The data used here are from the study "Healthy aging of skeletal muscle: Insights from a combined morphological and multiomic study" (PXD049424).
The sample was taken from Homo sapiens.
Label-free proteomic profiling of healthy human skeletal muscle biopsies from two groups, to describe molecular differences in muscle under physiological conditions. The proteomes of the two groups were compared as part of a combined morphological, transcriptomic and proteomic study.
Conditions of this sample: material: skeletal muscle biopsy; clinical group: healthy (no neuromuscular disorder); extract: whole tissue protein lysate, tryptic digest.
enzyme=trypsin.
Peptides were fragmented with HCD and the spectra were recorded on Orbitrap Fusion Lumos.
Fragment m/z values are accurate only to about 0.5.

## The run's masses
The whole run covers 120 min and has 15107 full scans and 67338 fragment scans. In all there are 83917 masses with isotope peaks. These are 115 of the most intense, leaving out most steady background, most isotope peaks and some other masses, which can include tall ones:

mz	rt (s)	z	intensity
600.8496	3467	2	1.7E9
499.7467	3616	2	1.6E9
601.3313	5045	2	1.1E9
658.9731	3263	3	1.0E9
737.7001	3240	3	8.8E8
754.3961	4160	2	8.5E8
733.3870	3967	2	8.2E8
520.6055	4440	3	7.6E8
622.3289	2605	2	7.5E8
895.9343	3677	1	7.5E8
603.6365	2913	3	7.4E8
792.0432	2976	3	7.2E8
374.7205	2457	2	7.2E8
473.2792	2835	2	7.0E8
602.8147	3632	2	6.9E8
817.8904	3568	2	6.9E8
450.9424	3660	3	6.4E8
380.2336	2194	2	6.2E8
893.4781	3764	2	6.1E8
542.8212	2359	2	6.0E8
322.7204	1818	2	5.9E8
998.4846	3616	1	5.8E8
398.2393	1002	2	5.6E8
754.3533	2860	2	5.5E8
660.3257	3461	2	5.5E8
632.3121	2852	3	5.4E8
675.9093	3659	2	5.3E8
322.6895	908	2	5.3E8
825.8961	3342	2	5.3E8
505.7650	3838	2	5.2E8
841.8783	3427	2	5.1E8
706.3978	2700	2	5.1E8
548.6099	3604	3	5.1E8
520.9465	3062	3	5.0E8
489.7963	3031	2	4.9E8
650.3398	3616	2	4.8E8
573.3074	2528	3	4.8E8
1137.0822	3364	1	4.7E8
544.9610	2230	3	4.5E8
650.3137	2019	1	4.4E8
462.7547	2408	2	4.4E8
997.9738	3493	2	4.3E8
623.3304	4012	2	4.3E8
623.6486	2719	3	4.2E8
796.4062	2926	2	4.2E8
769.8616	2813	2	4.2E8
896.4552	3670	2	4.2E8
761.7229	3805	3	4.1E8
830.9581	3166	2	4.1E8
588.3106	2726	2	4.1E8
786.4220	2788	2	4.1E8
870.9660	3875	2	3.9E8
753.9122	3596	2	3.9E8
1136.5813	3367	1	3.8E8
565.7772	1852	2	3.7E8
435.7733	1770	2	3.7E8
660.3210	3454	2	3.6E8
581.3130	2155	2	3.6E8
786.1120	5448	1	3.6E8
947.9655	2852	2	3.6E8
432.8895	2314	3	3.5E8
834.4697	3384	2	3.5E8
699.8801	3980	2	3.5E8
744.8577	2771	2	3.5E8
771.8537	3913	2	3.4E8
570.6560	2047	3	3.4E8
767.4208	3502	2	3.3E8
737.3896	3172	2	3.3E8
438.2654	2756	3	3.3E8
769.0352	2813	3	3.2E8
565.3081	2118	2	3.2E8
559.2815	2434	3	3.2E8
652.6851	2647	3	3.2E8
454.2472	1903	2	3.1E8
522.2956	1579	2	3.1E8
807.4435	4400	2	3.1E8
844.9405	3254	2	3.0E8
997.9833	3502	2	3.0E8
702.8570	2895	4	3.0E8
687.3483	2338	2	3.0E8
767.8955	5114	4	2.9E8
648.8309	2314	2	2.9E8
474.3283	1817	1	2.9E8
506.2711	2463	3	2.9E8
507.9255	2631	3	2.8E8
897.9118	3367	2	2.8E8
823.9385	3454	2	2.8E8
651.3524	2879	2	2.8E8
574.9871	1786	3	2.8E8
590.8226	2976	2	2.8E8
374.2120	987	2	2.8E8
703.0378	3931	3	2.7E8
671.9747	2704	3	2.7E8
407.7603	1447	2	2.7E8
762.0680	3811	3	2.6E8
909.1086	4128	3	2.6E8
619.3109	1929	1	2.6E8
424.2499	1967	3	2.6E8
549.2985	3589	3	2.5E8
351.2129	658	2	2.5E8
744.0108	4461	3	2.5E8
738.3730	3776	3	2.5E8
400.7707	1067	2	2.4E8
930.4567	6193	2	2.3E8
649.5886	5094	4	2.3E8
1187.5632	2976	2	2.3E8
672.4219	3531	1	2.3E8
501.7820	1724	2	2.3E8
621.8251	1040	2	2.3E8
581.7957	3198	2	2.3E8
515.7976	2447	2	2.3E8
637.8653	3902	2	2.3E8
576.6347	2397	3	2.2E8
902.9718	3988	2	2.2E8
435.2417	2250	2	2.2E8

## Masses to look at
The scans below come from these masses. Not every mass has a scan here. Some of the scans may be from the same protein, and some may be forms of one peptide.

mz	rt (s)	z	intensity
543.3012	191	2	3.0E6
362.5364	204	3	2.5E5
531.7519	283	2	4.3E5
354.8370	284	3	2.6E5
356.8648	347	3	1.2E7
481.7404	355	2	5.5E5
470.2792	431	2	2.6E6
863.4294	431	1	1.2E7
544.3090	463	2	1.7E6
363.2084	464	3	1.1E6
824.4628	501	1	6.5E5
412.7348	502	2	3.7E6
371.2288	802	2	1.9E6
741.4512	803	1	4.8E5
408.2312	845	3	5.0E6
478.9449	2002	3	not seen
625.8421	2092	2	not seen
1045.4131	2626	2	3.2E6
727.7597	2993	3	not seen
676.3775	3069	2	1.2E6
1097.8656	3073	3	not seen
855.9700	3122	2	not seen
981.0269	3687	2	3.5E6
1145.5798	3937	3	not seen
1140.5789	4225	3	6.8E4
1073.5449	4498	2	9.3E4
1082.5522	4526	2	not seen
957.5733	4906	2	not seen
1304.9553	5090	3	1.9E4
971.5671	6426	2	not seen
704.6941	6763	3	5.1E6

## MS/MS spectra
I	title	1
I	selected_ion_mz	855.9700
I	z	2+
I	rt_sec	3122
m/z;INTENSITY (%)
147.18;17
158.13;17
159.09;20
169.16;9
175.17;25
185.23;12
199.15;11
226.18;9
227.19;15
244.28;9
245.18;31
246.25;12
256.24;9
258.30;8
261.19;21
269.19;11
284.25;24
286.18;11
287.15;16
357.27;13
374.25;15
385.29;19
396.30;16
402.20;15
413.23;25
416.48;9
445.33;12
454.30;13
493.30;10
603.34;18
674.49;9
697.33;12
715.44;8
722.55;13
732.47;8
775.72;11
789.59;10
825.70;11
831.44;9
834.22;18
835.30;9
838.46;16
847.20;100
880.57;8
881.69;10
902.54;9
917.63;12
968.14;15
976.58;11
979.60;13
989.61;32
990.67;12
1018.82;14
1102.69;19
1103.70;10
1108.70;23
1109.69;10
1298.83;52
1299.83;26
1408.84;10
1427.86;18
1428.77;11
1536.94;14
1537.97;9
Hits:
1. [+27.9949]-VREPVISAVEQTAQR 85%
Source protein: Titin (TTN, Q8WZ42)
Fragment assignments:
y1-NH3: 158.13
y1: 175.17
a2: 256.24
b2: 284.25
y3-NH3: 357.27
y3: 374.25
a3: 385.29
b3-NH3: 396.30
b3: 413.23
y7 2+: 416.48
b4-NH3: 493.30
y5: 603.34
y6-NH3: 715.44
b6: 722.55
y6: 732.47
y7: 831.44
precursor-H2O 2+: 847.20
b8: 880.57
y8: 902.54
b9: 979.60
y9: 989.61
y9 isotope: 990.67
y10: 1102.69
y10 isotope: 1103.70
b10: 1108.70
b10 isotope: 1109.69
y12: 1298.83
y12 isotope: 1299.83
b13: 1408.84
y13: 1427.86
y13 isotope: 1428.77
b14: 1536.94
b14 isotope: 1537.97

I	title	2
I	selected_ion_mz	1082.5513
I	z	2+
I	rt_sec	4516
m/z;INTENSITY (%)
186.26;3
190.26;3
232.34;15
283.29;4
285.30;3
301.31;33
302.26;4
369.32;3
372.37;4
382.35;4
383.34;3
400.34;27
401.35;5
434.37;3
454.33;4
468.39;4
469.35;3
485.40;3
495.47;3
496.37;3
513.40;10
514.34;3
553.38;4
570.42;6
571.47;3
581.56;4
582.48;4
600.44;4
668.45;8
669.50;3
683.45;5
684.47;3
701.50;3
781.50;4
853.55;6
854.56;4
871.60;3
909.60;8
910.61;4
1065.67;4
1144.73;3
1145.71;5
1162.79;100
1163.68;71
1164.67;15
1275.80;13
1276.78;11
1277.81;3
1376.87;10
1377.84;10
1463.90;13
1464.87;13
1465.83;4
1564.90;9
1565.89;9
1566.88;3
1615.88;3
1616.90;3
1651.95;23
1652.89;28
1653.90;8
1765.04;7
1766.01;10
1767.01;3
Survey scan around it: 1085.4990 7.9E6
Hits:
1. DGQVISTSTLPGVQISFSDGR 99%
Source protein: Titin (TTN, Q8WZ42)
Fragment assignments:
y2: 232.34
b3-H2O: 283.29
b3: 301.31
a4: 372.37
b4-H2O: 382.35
b4: 400.34
b4 isotope: 401.35
y4: 434.37
a5: 485.40
b5-H2O: 495.47
b5-NH3: 496.37
b5: 513.40
b5 isotope: 514.34
y5: 581.56
b6: 600.44
y6: 668.45
y6 isotope: 669.50
b7-H2O: 683.45
b7: 701.50
y7: 781.50
b9-H2O: 871.60
y8: 909.60
y8 isotope: 910.61
y10: 1065.67
y11-H2O: 1144.73
y11-NH3: 1145.71
y11: 1162.79
y11 isotope: 1163.68
y12: 1275.80
y12 isotope: 1276.78
y13: 1376.87
y13 isotope: 1377.84
y14: 1463.90
y14 isotope: 1464.87
y15: 1564.90
b16-H2O: 1565.89
y16: 1651.95
y16 isotope: 1652.89
y17: 1765.04

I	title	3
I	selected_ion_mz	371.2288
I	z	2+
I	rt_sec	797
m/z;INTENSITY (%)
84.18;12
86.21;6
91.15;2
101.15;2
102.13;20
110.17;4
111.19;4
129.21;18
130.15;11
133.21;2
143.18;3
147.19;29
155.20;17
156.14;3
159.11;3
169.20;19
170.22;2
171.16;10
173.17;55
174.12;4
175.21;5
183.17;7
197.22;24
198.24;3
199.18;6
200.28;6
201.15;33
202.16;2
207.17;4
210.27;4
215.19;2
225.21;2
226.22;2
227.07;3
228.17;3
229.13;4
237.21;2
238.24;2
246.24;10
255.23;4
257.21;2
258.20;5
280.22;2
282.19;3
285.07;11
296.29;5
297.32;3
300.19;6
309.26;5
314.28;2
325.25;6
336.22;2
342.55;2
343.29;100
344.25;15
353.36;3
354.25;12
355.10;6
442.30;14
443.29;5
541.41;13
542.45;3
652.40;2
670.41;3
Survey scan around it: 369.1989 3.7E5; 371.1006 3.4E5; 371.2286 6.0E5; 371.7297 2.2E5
Hits:
1. AEVVPVK 99%
Source protein: a variant or close relative of Titin (TTN, Q8WZ42)
Fragment assignments:
y1-H2O: 129.21
y1: 147.19
a2: 173.17
b2-H2O: 183.17
b2: 201.15
y2: 246.24
b3-H2O: 282.19
b3: 300.19
y3-H2O: 325.25
y3: 343.29
y4: 442.30
y4 isotope: 443.29
y5: 541.41
y5 isotope: 542.45
y6-H2O: 652.40
y6: 670.41

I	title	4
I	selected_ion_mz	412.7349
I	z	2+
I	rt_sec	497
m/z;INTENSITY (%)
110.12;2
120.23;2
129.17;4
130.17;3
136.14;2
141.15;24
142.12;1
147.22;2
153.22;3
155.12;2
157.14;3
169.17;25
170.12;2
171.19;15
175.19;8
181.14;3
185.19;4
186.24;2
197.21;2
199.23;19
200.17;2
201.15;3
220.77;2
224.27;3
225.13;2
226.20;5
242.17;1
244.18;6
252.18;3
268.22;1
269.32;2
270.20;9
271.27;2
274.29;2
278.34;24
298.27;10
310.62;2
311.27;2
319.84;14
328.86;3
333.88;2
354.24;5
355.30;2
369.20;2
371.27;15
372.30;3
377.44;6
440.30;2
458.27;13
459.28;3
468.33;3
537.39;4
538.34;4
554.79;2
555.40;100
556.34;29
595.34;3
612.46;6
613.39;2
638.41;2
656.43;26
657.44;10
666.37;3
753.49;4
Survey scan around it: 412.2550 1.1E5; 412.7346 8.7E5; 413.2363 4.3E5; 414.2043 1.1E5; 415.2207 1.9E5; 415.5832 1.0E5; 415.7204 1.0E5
Hits:
1. APTPSPVR 99%
Source protein: Titin (TTN, Q8WZ42)
Fragment assignments:
a2: 141.15
y1-H2O: 157.14
b2: 169.17
y1: 175.19
b3-H2O: 252.18
b3: 270.20
y5 2+: 278.34
y6-H2O 2+: 319.84
y6 2+: 328.86
y3-NH3: 354.24
y3: 371.27
y3 isotope: 372.30
y7 2+: 377.44
y4: 458.27
y4 isotope: 459.28
y5-H2O: 537.39
y5-NH3: 538.34
y5: 555.40
y5 isotope: 556.34
y6: 656.43
y6 isotope: 657.44
y7: 753.49

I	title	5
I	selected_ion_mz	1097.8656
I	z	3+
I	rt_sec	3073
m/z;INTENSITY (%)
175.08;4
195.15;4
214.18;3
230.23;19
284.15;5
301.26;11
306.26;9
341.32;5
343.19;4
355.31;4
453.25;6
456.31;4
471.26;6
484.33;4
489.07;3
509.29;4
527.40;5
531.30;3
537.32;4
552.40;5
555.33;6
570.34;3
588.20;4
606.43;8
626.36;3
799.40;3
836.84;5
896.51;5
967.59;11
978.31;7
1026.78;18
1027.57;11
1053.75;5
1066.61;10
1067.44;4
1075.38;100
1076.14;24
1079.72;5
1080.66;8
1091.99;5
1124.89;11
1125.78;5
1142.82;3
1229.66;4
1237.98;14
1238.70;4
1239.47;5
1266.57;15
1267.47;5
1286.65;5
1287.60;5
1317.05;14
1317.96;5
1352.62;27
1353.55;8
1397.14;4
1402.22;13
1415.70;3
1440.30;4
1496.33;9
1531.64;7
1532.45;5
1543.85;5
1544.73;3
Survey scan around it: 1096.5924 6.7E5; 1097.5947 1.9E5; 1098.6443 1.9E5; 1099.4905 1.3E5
Hits:
1. TQASTVATGPEVPPPWKQ[+0.9840]EGYVASSSEAEMR 85%
Source protein: Titin (TTN, Q8WZ42)
Fragment assignments:
y1: 175.08
b2: 230.23
b3-NH3: 284.15
b3: 301.26
y2: 306.26
b5-H2O: 471.26
y9 2+: 484.33
b6-H2O: 570.34
b9-H2O: 799.40
y9: 967.59
y18 2+: 1026.78
y10: 1066.61
y10 isotope: 1067.44
y19 2+: 1075.38
y20 2+: 1124.89
y11: 1229.66
y22 2+: 1237.98
y23 2+: 1266.57
y12: 1286.65
y24 2+: 1317.05
y25 2+: 1352.62
y26 2+: 1402.22
y13: 1415.70
y28 2+: 1496.33

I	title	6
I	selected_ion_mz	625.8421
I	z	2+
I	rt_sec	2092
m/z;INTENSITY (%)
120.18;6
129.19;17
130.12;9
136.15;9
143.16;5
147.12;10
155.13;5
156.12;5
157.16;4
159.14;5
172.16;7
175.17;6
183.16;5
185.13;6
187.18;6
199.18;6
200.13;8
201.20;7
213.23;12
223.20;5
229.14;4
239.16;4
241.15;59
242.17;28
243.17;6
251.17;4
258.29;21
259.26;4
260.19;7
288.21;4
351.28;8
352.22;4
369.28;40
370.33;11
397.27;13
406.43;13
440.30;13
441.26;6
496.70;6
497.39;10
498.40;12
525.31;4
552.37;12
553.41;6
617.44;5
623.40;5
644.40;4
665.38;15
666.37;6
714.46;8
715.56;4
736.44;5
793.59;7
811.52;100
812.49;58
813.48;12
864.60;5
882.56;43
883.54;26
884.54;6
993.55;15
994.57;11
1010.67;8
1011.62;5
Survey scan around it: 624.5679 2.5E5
Hits:
1. [+27.9949]-VIQAPSETHIK 85%
Source protein: Titin (TTN, Q8WZ42)
Fragment assignments:
y1-H2O: 129.19
y1: 147.12
a2: 213.23
b2-H2O: 223.20
b2: 241.15
y2: 260.19
b3-H2O: 351.28
b3: 369.28
b3 isotope: 370.33
y3: 397.27
y7 2+: 406.43
b4: 440.30
y4: 498.40
y6: 714.46
y6 isotope: 715.56
b7-NH3: 736.44
y7: 811.52
y7 isotope: 812.49
y8-H2O: 864.60
y8: 882.56
y8 isotope: 883.54
y9-NH3: 993.55
y9-NH3 isotope: 994.57
y9: 1010.67
y9 isotope: 1011.62

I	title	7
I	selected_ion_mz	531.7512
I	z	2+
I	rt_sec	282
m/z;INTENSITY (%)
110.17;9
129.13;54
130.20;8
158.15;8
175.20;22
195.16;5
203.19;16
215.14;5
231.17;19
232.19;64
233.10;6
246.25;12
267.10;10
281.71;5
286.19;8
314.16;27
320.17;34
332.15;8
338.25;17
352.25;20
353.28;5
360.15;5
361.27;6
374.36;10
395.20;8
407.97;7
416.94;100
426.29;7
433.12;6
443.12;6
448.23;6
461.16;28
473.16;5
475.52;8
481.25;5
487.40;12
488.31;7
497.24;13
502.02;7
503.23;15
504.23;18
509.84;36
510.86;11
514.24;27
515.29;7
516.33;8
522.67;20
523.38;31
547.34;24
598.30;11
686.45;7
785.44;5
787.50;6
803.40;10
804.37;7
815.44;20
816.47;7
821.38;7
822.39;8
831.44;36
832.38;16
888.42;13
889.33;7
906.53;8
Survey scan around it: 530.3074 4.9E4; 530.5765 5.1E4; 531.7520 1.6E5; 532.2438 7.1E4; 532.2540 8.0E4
Hits:
1. TEERWEGR 99%
Source protein: Titin (TTN, Q8WZ42)
Fragment assignments:
y1-NH3: 158.15
y1: 175.20
a2: 203.19
y2-NH3: 215.14
b2: 231.17
y2: 232.19
a3: 332.15
b3: 360.15
y3: 361.27
y6 2+: 416.94
y7 2+: 481.25
b4: 516.33
precursor-H2O 2+: 522.67
y4: 547.34
y5-NH3: 686.45
a6: 803.40
y6-NH3: 815.44
y6-NH3 isotope: 816.47
b6: 831.44
b7: 888.42
b7 isotope: 889.33

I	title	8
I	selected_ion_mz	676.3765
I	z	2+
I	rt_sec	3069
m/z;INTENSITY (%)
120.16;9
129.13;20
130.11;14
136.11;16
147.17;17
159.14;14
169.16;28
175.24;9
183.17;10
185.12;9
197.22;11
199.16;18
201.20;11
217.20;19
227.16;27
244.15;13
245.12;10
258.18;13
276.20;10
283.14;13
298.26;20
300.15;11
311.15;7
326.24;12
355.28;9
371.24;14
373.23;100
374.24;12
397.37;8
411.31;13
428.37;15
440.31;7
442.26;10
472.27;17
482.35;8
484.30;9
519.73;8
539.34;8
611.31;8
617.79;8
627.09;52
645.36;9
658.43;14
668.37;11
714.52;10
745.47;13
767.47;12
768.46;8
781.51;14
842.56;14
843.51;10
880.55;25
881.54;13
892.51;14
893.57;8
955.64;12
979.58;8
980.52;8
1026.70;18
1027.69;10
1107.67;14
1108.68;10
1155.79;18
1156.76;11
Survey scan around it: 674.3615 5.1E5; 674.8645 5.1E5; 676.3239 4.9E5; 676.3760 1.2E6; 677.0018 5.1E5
Hits:
1. VPEALQEIVPEK 99%
Source protein: a variant or close relative of Titin (TTN, Q8WZ42)
Fragment assignments:
y1-H2O: 129.13
y1: 147.17
a2: 169.16
b2: 197.22
y2-H2O: 258.18
y2: 276.20
a3: 298.26
b3: 326.24
y3-H2O: 355.28
y3: 373.23
y3 isotope: 374.24
b4: 397.37
y4: 472.27
a5: 482.35
y11 2+: 627.09
y6: 714.52
b7: 767.47
b7 isotope: 768.46
y7: 842.56
y7 isotope: 843.51
b8: 880.55
b8 isotope: 881.54
y8: 955.64
b9: 979.58
y9: 1026.70
y9 isotope: 1027.69
y10: 1155.79
y10 isotope: 1156.76

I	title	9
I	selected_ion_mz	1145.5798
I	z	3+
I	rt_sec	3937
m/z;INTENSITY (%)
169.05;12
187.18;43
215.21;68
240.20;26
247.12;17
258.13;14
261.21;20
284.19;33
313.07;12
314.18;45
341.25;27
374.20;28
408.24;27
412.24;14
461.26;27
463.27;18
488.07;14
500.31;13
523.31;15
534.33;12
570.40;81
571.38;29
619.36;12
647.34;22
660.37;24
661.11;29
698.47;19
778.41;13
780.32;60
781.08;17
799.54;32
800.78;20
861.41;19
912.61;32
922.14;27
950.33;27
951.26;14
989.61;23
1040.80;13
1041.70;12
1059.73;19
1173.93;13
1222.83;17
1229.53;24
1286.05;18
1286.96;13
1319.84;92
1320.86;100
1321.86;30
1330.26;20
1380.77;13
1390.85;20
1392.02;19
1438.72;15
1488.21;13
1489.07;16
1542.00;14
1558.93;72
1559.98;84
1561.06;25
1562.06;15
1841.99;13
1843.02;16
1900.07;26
Hits:
1. DVVM[+15.9949]TDTSLTEEQAGPGEPAAPYFITKPVVQK 99%
Source protein: Titin (TTN, Q8WZ42)
Fragment assignments:
a2: 187.18
b2: 215.21
y2-NH3: 258.13
b3: 314.18
y3: 374.20
b4: 461.26
a5: 534.33
y5: 570.40
y5 isotope: 571.38
y6: 698.47
b7: 778.41
y14 2+ or y22-H2O 3+: 780.32
y7: 799.54
y8: 912.61
y18 2+: 950.33
y20-H2O 2+: 1040.80
y9: 1059.73
y10: 1222.83
y23 2+: 1229.53
y24 2+: 1286.05
y11: 1319.84
y12: 1390.85
y12 isotope: 1392.02
y28 2+: 1488.21
y14-NH3: 1542.00
y14: 1558.93
y14 isotope: 1559.98
y17: 1841.99
y17 isotope: 1843.02

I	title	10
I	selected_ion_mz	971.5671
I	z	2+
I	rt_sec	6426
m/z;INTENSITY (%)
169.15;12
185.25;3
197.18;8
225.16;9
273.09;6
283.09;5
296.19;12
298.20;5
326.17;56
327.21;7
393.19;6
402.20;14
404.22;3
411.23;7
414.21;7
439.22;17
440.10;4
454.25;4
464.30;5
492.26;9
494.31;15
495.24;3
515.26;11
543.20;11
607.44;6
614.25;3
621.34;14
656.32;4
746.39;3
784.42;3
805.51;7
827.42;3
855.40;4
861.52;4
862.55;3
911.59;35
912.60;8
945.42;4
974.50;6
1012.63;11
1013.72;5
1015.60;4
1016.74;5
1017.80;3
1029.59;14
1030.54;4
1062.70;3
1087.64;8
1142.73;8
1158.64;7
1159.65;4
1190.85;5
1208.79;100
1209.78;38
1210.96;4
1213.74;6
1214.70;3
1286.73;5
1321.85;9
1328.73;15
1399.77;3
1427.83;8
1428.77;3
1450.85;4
Hits:
1. [+27.9949]-VPAPVEIPVTPPTLVSGLK 90%
Source protein: Titin (TTN, Q8WZ42)
Fragment assignments:
a2: 197.18
b2: 225.16
b3: 296.19
b4: 393.19
y4: 404.22
a5: 464.30
b5: 492.26
b6: 621.34
y9: 911.59
y10: 1012.63
y12-H2O: 1190.85
y12: 1208.79
y12 isotope: 1209.78
y13: 1321.85
y14: 1450.85

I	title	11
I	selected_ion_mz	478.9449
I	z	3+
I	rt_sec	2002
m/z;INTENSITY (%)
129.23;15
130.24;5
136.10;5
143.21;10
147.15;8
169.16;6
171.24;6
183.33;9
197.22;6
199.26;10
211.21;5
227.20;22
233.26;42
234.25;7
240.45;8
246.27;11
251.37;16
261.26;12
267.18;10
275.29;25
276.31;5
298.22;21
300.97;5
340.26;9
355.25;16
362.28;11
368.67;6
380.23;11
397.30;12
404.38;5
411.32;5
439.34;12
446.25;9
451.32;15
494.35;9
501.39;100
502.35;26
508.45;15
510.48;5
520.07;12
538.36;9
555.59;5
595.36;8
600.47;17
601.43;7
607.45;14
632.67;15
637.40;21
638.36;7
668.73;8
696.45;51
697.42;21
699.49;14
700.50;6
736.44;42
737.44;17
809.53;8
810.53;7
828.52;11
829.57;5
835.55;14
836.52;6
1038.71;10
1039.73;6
Hits:
1. VPEAPIEVVPEKK 99%
Source protein: a variant or close relative of Titin (TTN, Q8WZ42)
Fragment assignments:
y1-H2O: 129.23
y1: 147.15
a2: 169.16
b2: 197.22
y4 2+: 251.37
y2: 275.29
a3: 298.22
y5 2+: 300.97
b4: 397.30
y3: 404.38
y12 3+: 446.25
b5: 494.35
y4: 501.39
y4 isotope: 502.35
y9 2+: 520.07
y10 2+: 555.59
y5: 600.47
y5 isotope: 601.43
b6: 607.45
y12 2+: 668.73
y6: 699.49
y6 isotope: 700.50
b7: 736.44
b7 isotope: 737.44
y7: 828.52
y7 isotope: 829.57
b8: 835.55
b8 isotope: 836.52
y9: 1038.71
y9 isotope: 1039.73

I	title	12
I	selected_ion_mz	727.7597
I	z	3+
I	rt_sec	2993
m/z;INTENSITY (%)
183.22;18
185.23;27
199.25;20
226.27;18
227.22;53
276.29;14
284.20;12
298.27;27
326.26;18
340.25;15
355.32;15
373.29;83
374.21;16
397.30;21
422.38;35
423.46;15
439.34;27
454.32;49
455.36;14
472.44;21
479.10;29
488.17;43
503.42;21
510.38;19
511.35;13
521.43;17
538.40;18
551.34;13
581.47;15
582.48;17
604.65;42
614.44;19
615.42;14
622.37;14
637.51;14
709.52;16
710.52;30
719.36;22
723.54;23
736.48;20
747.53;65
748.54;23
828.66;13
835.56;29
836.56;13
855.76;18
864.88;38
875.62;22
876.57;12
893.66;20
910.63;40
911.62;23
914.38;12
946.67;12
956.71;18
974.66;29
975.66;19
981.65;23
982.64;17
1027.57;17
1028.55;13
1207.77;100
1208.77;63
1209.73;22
Hits:
1. KPEVPPVKVPEAPIEVVPEK 99%
Source protein: a variant or close relative of Titin (TTN, Q8WZ42)
Fragment assignments:
b2: 226.27
y2 or b5 2+: 276.29
b3 or y3-H2O: 355.32
y3: 373.29
y3 isotope: 374.21
b4: 454.32
y4: 472.44
b9 2+: 488.17
b5: 551.34
y11 2+: 604.65
b7: 747.53
b7 isotope: 748.54
b16 2+ or y16-H2O 2+: 855.76
y16 2+: 864.88
b8: 875.62
b8 isotope: 876.57
y8: 910.63
y8 isotope: 911.62
y17 2+: 914.38
a9: 946.67
b9-H2O: 956.71
b9: 974.66
b9 isotope: 975.66
y9: 981.65
y9 isotope: 982.64
y11: 1207.77
y11 isotope: 1208.77

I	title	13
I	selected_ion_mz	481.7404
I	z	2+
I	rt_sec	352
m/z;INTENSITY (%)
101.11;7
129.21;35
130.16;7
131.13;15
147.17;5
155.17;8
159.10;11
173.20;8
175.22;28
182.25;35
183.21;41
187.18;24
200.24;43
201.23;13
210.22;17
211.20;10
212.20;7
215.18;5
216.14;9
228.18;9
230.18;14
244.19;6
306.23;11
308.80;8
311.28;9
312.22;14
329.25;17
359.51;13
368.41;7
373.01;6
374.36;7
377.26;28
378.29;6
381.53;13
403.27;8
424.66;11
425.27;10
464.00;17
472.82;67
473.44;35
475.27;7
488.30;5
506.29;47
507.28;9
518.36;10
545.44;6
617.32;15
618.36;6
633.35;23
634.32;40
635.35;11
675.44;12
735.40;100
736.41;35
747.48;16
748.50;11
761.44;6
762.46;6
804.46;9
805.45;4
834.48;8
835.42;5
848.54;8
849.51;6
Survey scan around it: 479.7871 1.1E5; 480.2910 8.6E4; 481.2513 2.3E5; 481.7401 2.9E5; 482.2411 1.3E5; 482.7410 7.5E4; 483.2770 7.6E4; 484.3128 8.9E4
Hits:
1. QVTQEAMR 99%
Source protein: a variant or close relative of Titin (TTN, Q8WZ42)
Fragment assignments:
a1: 101.11
y1: 175.22
a2: 200.24
b2-H2O: 210.22
b2: 228.18
y2: 306.23
b3-H2O: 311.28
b3-NH3: 312.22
b3: 329.25
y6 2+: 368.41
y3: 377.26
y3 isotope: 378.29
precursor-H2O 2+: 472.82
y4-H2O: 488.30
y4: 506.29
y4 isotope: 507.28
y5-NH3: 617.32
y5-NH3 isotope: 618.36
y5: 634.32
y5 isotope: 635.35
y6: 735.40
y6 isotope: 736.41
y7: 834.48
y7 isotope: 835.42

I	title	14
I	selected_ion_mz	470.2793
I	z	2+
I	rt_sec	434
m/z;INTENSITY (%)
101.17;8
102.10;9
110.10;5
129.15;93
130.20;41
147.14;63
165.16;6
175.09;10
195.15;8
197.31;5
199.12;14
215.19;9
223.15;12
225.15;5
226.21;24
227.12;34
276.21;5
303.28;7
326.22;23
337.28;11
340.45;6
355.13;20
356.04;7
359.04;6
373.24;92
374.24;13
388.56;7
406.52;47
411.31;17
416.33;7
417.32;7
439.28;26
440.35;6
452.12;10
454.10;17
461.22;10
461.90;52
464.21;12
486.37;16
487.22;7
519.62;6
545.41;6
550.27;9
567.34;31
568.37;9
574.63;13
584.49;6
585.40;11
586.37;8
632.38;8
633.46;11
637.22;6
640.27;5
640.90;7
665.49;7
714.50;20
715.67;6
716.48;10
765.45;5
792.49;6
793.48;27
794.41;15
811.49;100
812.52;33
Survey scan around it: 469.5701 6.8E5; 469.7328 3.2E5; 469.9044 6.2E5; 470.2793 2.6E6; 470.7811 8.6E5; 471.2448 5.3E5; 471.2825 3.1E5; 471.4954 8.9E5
Hits:
1. KPEVLPEK 99%
Source protein: a variant or close relative of Titin (TTN, Q8WZ42)
Fragment assignments:
a1: 101.17
y1-H2O: 129.15
y1: 147.14
b2: 226.21
y2: 276.21
b3-H2O: 337.28
b3: 355.13
b3 isotope: 356.04
y3: 373.24
y3 isotope: 374.24
y7 2+: 406.52
precursor-H2O 2+: 461.22
y4: 486.37
b5-NH3: 550.27
b5: 567.34
y5: 585.40
y6: 714.50
y6 isotope: 715.67
a7: 765.45
b7: 793.48
b7 isotope: 794.41
y7: 811.49
y7 isotope: 812.52

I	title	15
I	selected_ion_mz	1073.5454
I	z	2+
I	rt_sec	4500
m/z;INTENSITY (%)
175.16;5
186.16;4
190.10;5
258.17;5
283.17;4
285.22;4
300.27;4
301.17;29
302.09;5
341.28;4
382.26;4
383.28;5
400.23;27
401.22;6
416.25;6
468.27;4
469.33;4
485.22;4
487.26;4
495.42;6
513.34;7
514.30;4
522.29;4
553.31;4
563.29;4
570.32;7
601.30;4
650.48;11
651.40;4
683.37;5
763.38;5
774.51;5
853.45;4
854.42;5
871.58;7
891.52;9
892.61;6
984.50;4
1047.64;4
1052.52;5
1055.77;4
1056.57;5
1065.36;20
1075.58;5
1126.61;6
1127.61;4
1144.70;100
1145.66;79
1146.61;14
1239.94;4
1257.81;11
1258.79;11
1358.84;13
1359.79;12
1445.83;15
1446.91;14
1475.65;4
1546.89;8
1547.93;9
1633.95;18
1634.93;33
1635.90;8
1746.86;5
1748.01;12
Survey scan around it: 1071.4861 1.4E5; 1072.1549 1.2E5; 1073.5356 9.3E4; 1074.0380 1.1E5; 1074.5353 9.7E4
Relative to scan 2, the neutral mass is about 18.01 Da lighter. Recurring here: scan 2's b3, b4 and b5. Shifted by that mass: that scan's y4 to 416.25, y5 to 563.29, y6 to 650.48, y7 to 763.38, y8 to 891.52.
Hits:
1. DGQVISTSTLPGVQISFSD[-18.0106]GR 65%
2. DGQVISTSTLPGVQISFS[-18.0106]DGR 20%
Localization is not certain.
Source protein: Titin (TTN, Q8WZ42)
Fragment assignments, assuming the first:
y1: 175.16
b3-H2O: 283.17
b3: 301.17
b4-H2O: 382.26
b4-NH3: 383.28
b4: 400.23
b4 isotope: 401.22
y4: 416.25
b5-H2O: 495.42
b5: 513.34
y5: 563.29
y6: 650.48
y6 isotope: 651.40
b7-H2O: 683.37
y7: 763.38
b9-H2O: 871.58
y8: 891.52
y8 isotope: 892.61
b10-H2O: 984.50
y10: 1047.64
precursor-NH3 2+: 1065.36
y11-H2O: 1126.61
y11: 1144.70
y11 isotope: 1145.66
y12: 1257.81
y13: 1358.84
y13 isotope: 1359.79
y14: 1445.83
y14 isotope: 1446.91
y15: 1546.89
y15 isotope: 1547.93
y16: 1633.95
y17: 1746.86

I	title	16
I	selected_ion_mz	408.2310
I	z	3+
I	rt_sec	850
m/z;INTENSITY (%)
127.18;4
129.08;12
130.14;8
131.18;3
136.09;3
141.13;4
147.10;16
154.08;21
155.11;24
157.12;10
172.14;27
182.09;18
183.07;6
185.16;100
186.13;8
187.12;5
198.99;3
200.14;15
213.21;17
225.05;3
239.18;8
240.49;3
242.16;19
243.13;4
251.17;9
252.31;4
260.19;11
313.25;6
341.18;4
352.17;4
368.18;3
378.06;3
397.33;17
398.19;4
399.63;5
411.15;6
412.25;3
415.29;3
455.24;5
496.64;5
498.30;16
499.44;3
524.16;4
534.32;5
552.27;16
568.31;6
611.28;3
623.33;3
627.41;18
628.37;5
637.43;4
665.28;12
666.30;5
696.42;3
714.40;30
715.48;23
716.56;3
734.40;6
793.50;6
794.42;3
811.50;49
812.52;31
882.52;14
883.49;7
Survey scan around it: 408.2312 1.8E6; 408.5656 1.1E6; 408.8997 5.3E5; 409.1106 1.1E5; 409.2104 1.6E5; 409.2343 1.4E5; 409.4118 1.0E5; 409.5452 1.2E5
Against scan 6, the neutral mass is about 28.00 Da lighter. Recurring here: scan 6's y1, y2, y3, y4, y6, y7 and y8. Shifted by that mass: that scan's b2 to 213.21, b3 to 341.18.
Hits:
1. VIQAPSETHIK 99%
Source protein: Titin (TTN, Q8WZ42)
Fragment assignments:
y1-H2O: 129.08
y1: 147.10
a2: 185.16
b2: 213.21
y2-H2O: 242.16
y2: 260.19
a3: 313.25
b3: 341.18
y3: 397.33
y3 isotope: 398.19
y4: 498.30
y4 isotope: 499.44
y5: 627.41
y5 isotope: 628.37
y6-H2O: 696.42
y6: 714.40
y7-H2O: 793.50
y7: 811.50
y7 isotope: 812.52
y8: 882.52
y8 isotope: 883.49

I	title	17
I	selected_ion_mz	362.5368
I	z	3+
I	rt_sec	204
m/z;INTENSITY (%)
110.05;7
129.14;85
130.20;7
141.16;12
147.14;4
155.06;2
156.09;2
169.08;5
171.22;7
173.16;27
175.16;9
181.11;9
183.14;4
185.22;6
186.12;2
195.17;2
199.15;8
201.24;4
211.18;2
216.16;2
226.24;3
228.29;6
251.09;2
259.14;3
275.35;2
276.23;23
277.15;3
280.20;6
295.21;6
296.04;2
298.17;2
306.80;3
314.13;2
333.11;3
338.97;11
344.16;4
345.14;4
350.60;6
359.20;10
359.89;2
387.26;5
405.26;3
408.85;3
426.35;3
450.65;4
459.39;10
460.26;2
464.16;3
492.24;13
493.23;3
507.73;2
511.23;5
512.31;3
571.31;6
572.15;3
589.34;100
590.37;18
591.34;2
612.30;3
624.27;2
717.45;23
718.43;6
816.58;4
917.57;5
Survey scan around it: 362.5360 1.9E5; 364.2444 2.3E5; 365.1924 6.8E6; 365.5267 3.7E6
Hits:
1. APTVKPSETR 99%
Source protein: Titin (TTN, Q8WZ42)
Fragment assignments:
a2: 141.16
b2: 169.08
y1: 175.16
y2-NH3: 259.14
y2: 276.23
y5 2+: 295.21
y9 3+: 338.97
y6 2+: 359.20
y3-H2O: 387.26
y3: 405.26
y7 2+: 408.85
y8 2+: 459.39
y4: 492.24
y4 isotope: 493.23
y5: 589.34
y5 isotope: 590.37
y6: 717.45
y6 isotope: 718.43
y7: 816.58
y8: 917.57

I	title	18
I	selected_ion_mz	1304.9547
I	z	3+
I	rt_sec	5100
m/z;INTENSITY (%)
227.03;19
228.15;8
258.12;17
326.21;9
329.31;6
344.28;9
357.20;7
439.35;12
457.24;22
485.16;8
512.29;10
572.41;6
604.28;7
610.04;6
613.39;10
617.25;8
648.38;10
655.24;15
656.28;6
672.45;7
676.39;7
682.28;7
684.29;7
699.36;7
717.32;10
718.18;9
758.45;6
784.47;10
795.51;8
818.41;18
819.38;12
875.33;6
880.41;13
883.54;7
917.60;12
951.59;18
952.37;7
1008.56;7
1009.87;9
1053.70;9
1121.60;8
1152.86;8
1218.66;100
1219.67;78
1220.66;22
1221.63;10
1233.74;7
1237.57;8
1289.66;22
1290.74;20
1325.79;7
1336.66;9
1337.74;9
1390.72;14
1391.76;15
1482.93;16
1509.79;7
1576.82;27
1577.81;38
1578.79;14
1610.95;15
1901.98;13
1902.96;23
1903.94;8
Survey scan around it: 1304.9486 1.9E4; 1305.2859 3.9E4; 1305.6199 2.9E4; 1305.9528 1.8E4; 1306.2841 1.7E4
Hits: no reliable match

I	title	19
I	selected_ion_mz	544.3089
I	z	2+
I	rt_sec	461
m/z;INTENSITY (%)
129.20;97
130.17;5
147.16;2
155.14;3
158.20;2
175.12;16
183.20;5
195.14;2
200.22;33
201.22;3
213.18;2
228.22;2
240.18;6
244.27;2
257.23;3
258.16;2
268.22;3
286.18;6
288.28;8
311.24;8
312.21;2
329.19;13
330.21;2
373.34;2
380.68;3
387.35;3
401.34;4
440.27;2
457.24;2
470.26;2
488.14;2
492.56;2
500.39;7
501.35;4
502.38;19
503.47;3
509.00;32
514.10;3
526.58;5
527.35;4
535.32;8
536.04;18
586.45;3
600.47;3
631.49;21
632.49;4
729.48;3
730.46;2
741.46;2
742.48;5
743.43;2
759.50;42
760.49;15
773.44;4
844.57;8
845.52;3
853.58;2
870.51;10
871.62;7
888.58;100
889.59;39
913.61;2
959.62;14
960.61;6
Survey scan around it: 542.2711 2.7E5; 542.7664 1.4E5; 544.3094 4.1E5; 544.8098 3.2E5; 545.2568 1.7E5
Hits:
1. AKEQETILR 99%
Source protein: Titin (TTN, Q8WZ42)
Fragment assignments:
y1-NH3: 158.20
y1: 175.12
b2-NH3: 183.20
b2: 200.22
y2: 288.28
b3-H2O: 311.24
b3: 329.19
y3: 401.34
b4-NH3: 440.27
b4: 457.24
y4: 502.38
y4 isotope: 503.47
y8 2+: 509.00
precursor-H2O 2+: 535.32
b5: 586.45
y5: 631.49
y5 isotope: 632.49
y6-H2O: 741.46
y6-NH3: 742.48
y6-NH3 isotope: 743.43
y6: 759.50
y6 isotope: 760.49
y7-H2O: 870.51
y7: 888.58
y7 isotope: 889.59
b8: 913.61

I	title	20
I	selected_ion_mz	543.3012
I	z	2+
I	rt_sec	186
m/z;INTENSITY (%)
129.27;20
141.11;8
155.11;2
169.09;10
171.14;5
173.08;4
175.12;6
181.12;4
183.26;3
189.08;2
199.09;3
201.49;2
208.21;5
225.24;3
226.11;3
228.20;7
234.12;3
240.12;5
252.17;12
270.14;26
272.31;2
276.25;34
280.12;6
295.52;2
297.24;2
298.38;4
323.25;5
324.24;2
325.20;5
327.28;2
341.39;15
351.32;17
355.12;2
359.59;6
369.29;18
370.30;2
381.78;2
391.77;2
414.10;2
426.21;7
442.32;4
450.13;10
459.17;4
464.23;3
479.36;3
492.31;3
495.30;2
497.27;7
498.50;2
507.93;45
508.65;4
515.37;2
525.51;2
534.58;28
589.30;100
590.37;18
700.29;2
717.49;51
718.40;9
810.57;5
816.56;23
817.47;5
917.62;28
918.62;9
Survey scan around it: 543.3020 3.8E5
Same neutral mass as scan 17, in a different charge state and at about the same time. Recurring here: that scan's b2, y1, y2, y4, y5, y6, y7 and y8.
Hits:
1. APTVKPSETR 99%
Source protein: Titin (TTN, Q8WZ42)
Fragment assignments:
a2: 141.11
b2: 169.09
y1: 175.12
b3-H2O: 252.17
b3: 270.14
y2: 276.25
b7 2+ or a4: 341.39
b4-H2O: 351.32
b4: 369.29
b4 isotope: 370.30
b5-H2O: 479.36
y4: 492.31
b5: 497.27
y9 2+: 507.93
precursor-H2O 2+: 534.58
y5: 589.30
y5 isotope: 590.37
y6: 717.49
y6 isotope: 718.40
b8: 810.57
y7: 816.56
y7 isotope: 817.47
y8: 917.62
y8 isotope: 918.62

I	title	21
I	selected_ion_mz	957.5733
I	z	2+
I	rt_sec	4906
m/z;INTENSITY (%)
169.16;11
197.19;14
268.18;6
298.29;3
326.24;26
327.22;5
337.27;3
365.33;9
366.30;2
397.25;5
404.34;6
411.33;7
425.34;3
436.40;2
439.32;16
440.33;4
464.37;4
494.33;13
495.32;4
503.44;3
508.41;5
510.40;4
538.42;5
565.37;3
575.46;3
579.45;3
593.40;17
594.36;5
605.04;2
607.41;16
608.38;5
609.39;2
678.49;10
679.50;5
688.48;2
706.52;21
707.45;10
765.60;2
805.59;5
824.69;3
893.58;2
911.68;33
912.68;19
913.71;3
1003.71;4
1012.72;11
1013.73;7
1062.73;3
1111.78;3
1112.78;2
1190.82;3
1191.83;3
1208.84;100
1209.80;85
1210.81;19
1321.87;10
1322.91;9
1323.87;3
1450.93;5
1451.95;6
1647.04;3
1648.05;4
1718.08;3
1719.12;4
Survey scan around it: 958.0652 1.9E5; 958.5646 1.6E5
Against scan 10, this peptide measures about 27.99 Da lighter. Shared peaks include that scan's y4, y9, y10, y12, y13 and y14. Shifted by that mass: scan 10's b2 to 197.19, b3 to 268.18, b4 to 365.33, b5 to 464.37, b6 to 593.40.
Hits:
1. VPAPVEIPVTPPTLVSGLK 99%
Source protein: Titin (TTN, Q8WZ42)
Fragment assignments:
a2: 169.16
b2: 197.19
b3: 268.18
a4: 337.27
b4: 365.33
b4 isotope: 366.30
y4: 404.34
a5: 436.40
b5: 464.37
y5: 503.44
a6: 565.37
b6-H2O: 575.46
b6: 593.40
b6 isotope: 594.36
y12 2+: 605.04
a7: 678.49
b7-H2O: 688.48
b7: 706.52
b7 isotope: 707.45
y9-H2O: 893.58
y9: 911.68
y9 isotope: 912.68
b10: 1003.71
y10: 1012.72
y10 isotope: 1013.73
y11: 1111.78
y11 isotope: 1112.78
y12-H2O: 1190.82
y12-NH3: 1191.83
y12: 1208.84
y12 isotope: 1209.80
y13: 1321.87
y13 isotope: 1322.91
y14: 1450.93
y14 isotope: 1451.95
y16: 1647.04
y17: 1718.08
y17 isotope: 1719.12

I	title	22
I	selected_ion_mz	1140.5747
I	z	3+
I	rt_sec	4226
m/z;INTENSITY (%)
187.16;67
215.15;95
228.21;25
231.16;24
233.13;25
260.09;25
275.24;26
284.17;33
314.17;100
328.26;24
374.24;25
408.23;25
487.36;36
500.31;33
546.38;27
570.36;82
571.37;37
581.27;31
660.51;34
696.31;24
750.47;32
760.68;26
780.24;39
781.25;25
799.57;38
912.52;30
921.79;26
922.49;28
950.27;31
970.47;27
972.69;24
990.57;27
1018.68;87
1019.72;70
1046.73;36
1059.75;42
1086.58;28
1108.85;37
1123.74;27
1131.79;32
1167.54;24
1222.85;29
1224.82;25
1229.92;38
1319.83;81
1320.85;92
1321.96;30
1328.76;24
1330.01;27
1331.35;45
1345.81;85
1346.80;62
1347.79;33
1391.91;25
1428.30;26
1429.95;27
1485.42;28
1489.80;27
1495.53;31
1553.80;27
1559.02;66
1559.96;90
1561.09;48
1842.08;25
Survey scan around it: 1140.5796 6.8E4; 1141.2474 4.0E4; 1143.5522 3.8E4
Hits:
1. DVVMTDTSLTEEQAGPGEPAAPYFITKPVVQK via the M+1 peak 60%
2. DVVMTDTSLTEEQ[+0.9840]AGPGEPAAPYFITKPVVQK 20%
A deamidated peptide is hard to tell from a heavier isotope of the unmodified one.
Source protein: Titin (TTN, Q8WZ42), if the peptide is right
Fragment assignments, assuming the first:
a2: 187.16
b2: 215.15
y2: 275.24
b3: 314.17
y3: 374.24
b5: 546.38
y5: 570.36
y5 isotope: 571.37
y11 2+: 660.51
y12 2+: 696.31
y7: 799.57
y8 or y17-H2O 2+: 912.52
y17 2+: 921.79
y18 2+: 950.27
b19-H2O 2+: 970.47
y9: 1059.75
y10: 1222.85
y11: 1319.83
y27-H2O 2+: 1428.30
y14: 1559.02
y17: 1842.08

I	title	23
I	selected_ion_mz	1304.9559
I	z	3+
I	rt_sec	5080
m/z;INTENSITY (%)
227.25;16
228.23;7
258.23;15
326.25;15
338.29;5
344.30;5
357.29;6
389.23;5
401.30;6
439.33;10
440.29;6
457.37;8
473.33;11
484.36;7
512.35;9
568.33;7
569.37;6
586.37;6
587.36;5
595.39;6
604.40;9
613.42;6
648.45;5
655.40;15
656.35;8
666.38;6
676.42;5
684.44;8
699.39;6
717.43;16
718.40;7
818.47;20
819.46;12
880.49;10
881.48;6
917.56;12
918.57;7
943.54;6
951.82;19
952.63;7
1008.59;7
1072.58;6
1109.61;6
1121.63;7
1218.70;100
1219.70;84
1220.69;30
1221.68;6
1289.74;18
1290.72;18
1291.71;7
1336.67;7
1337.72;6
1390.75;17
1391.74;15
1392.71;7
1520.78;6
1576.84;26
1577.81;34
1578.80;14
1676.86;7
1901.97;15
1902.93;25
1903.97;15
Hits: unassigned

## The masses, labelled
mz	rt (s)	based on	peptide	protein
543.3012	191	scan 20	APTVKPSETR	TTN
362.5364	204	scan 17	APTVKPSETR	TTN
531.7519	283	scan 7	TEERWEGR	TTN
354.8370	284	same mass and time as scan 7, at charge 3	TEERWEGR	TTN
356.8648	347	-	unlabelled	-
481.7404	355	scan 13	QVTQEAMR	a variant or close relative of TTN
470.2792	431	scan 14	KPEVLPEK	a variant or close relative of TTN
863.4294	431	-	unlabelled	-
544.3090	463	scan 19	AKEQETILR	TTN
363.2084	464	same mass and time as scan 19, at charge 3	AKEQETILR	TTN
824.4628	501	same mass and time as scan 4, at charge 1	APTPSPVR	TTN
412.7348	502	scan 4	APTPSPVR	TTN
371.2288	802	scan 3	AEVVPVK	a variant or close relative of TTN
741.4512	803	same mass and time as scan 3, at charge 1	AEVVPVK	a variant or close relative of TTN
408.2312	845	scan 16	VIQAPSETHIK	TTN
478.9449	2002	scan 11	VPEAPIEVVPEKK	a variant or close relative of TTN
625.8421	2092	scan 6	[+27.9949]-VIQAPSETHIK	TTN
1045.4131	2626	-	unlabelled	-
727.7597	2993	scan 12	KPEVPPVKVPEAPIEVVPEK	a variant or close relative of TTN
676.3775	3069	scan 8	VPEALQEIVPEK	a variant or close relative of TTN
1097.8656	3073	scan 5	TQASTVATGPEVPPPWKQ[+0.9840]EGYVASSSEAEMR	TTN
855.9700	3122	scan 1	[+27.9949]-VREPVISAVEQTAQR	TTN
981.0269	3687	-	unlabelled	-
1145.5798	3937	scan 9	DVVM[+15.9949]TDTSLTEEQAGPGEPAAPYFITKPVVQK	TTN
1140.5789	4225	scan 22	DVVMTDTSLTEEQAGPGEPAAPYFITKPVVQK via the M+1 peak (uncertain)	TTN, if the peptide is right
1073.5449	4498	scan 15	DGQVISTSTLPGVQISFSD[-18.0106]GR (site uncertain)	TTN
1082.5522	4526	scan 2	DGQVISTSTLPGVQISFSDGR	TTN
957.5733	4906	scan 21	VPAPVEIPVTPPTLVSGLK	TTN
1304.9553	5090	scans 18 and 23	unlabelled	-
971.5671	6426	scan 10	[+27.9949]-VPAPVEIPVTPPTLVSGLK	TTN
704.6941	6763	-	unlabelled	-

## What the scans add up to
- Scans 1, 2, 3, 4, 5, 6, 7, 8, 9, 10, 11, 12, 13, 14, 15, 16, 17, 19, 20 and 21: 16 peptides of Titin (TTN, Q8WZ42) or of its close relatives. Scan 22 may belong here too.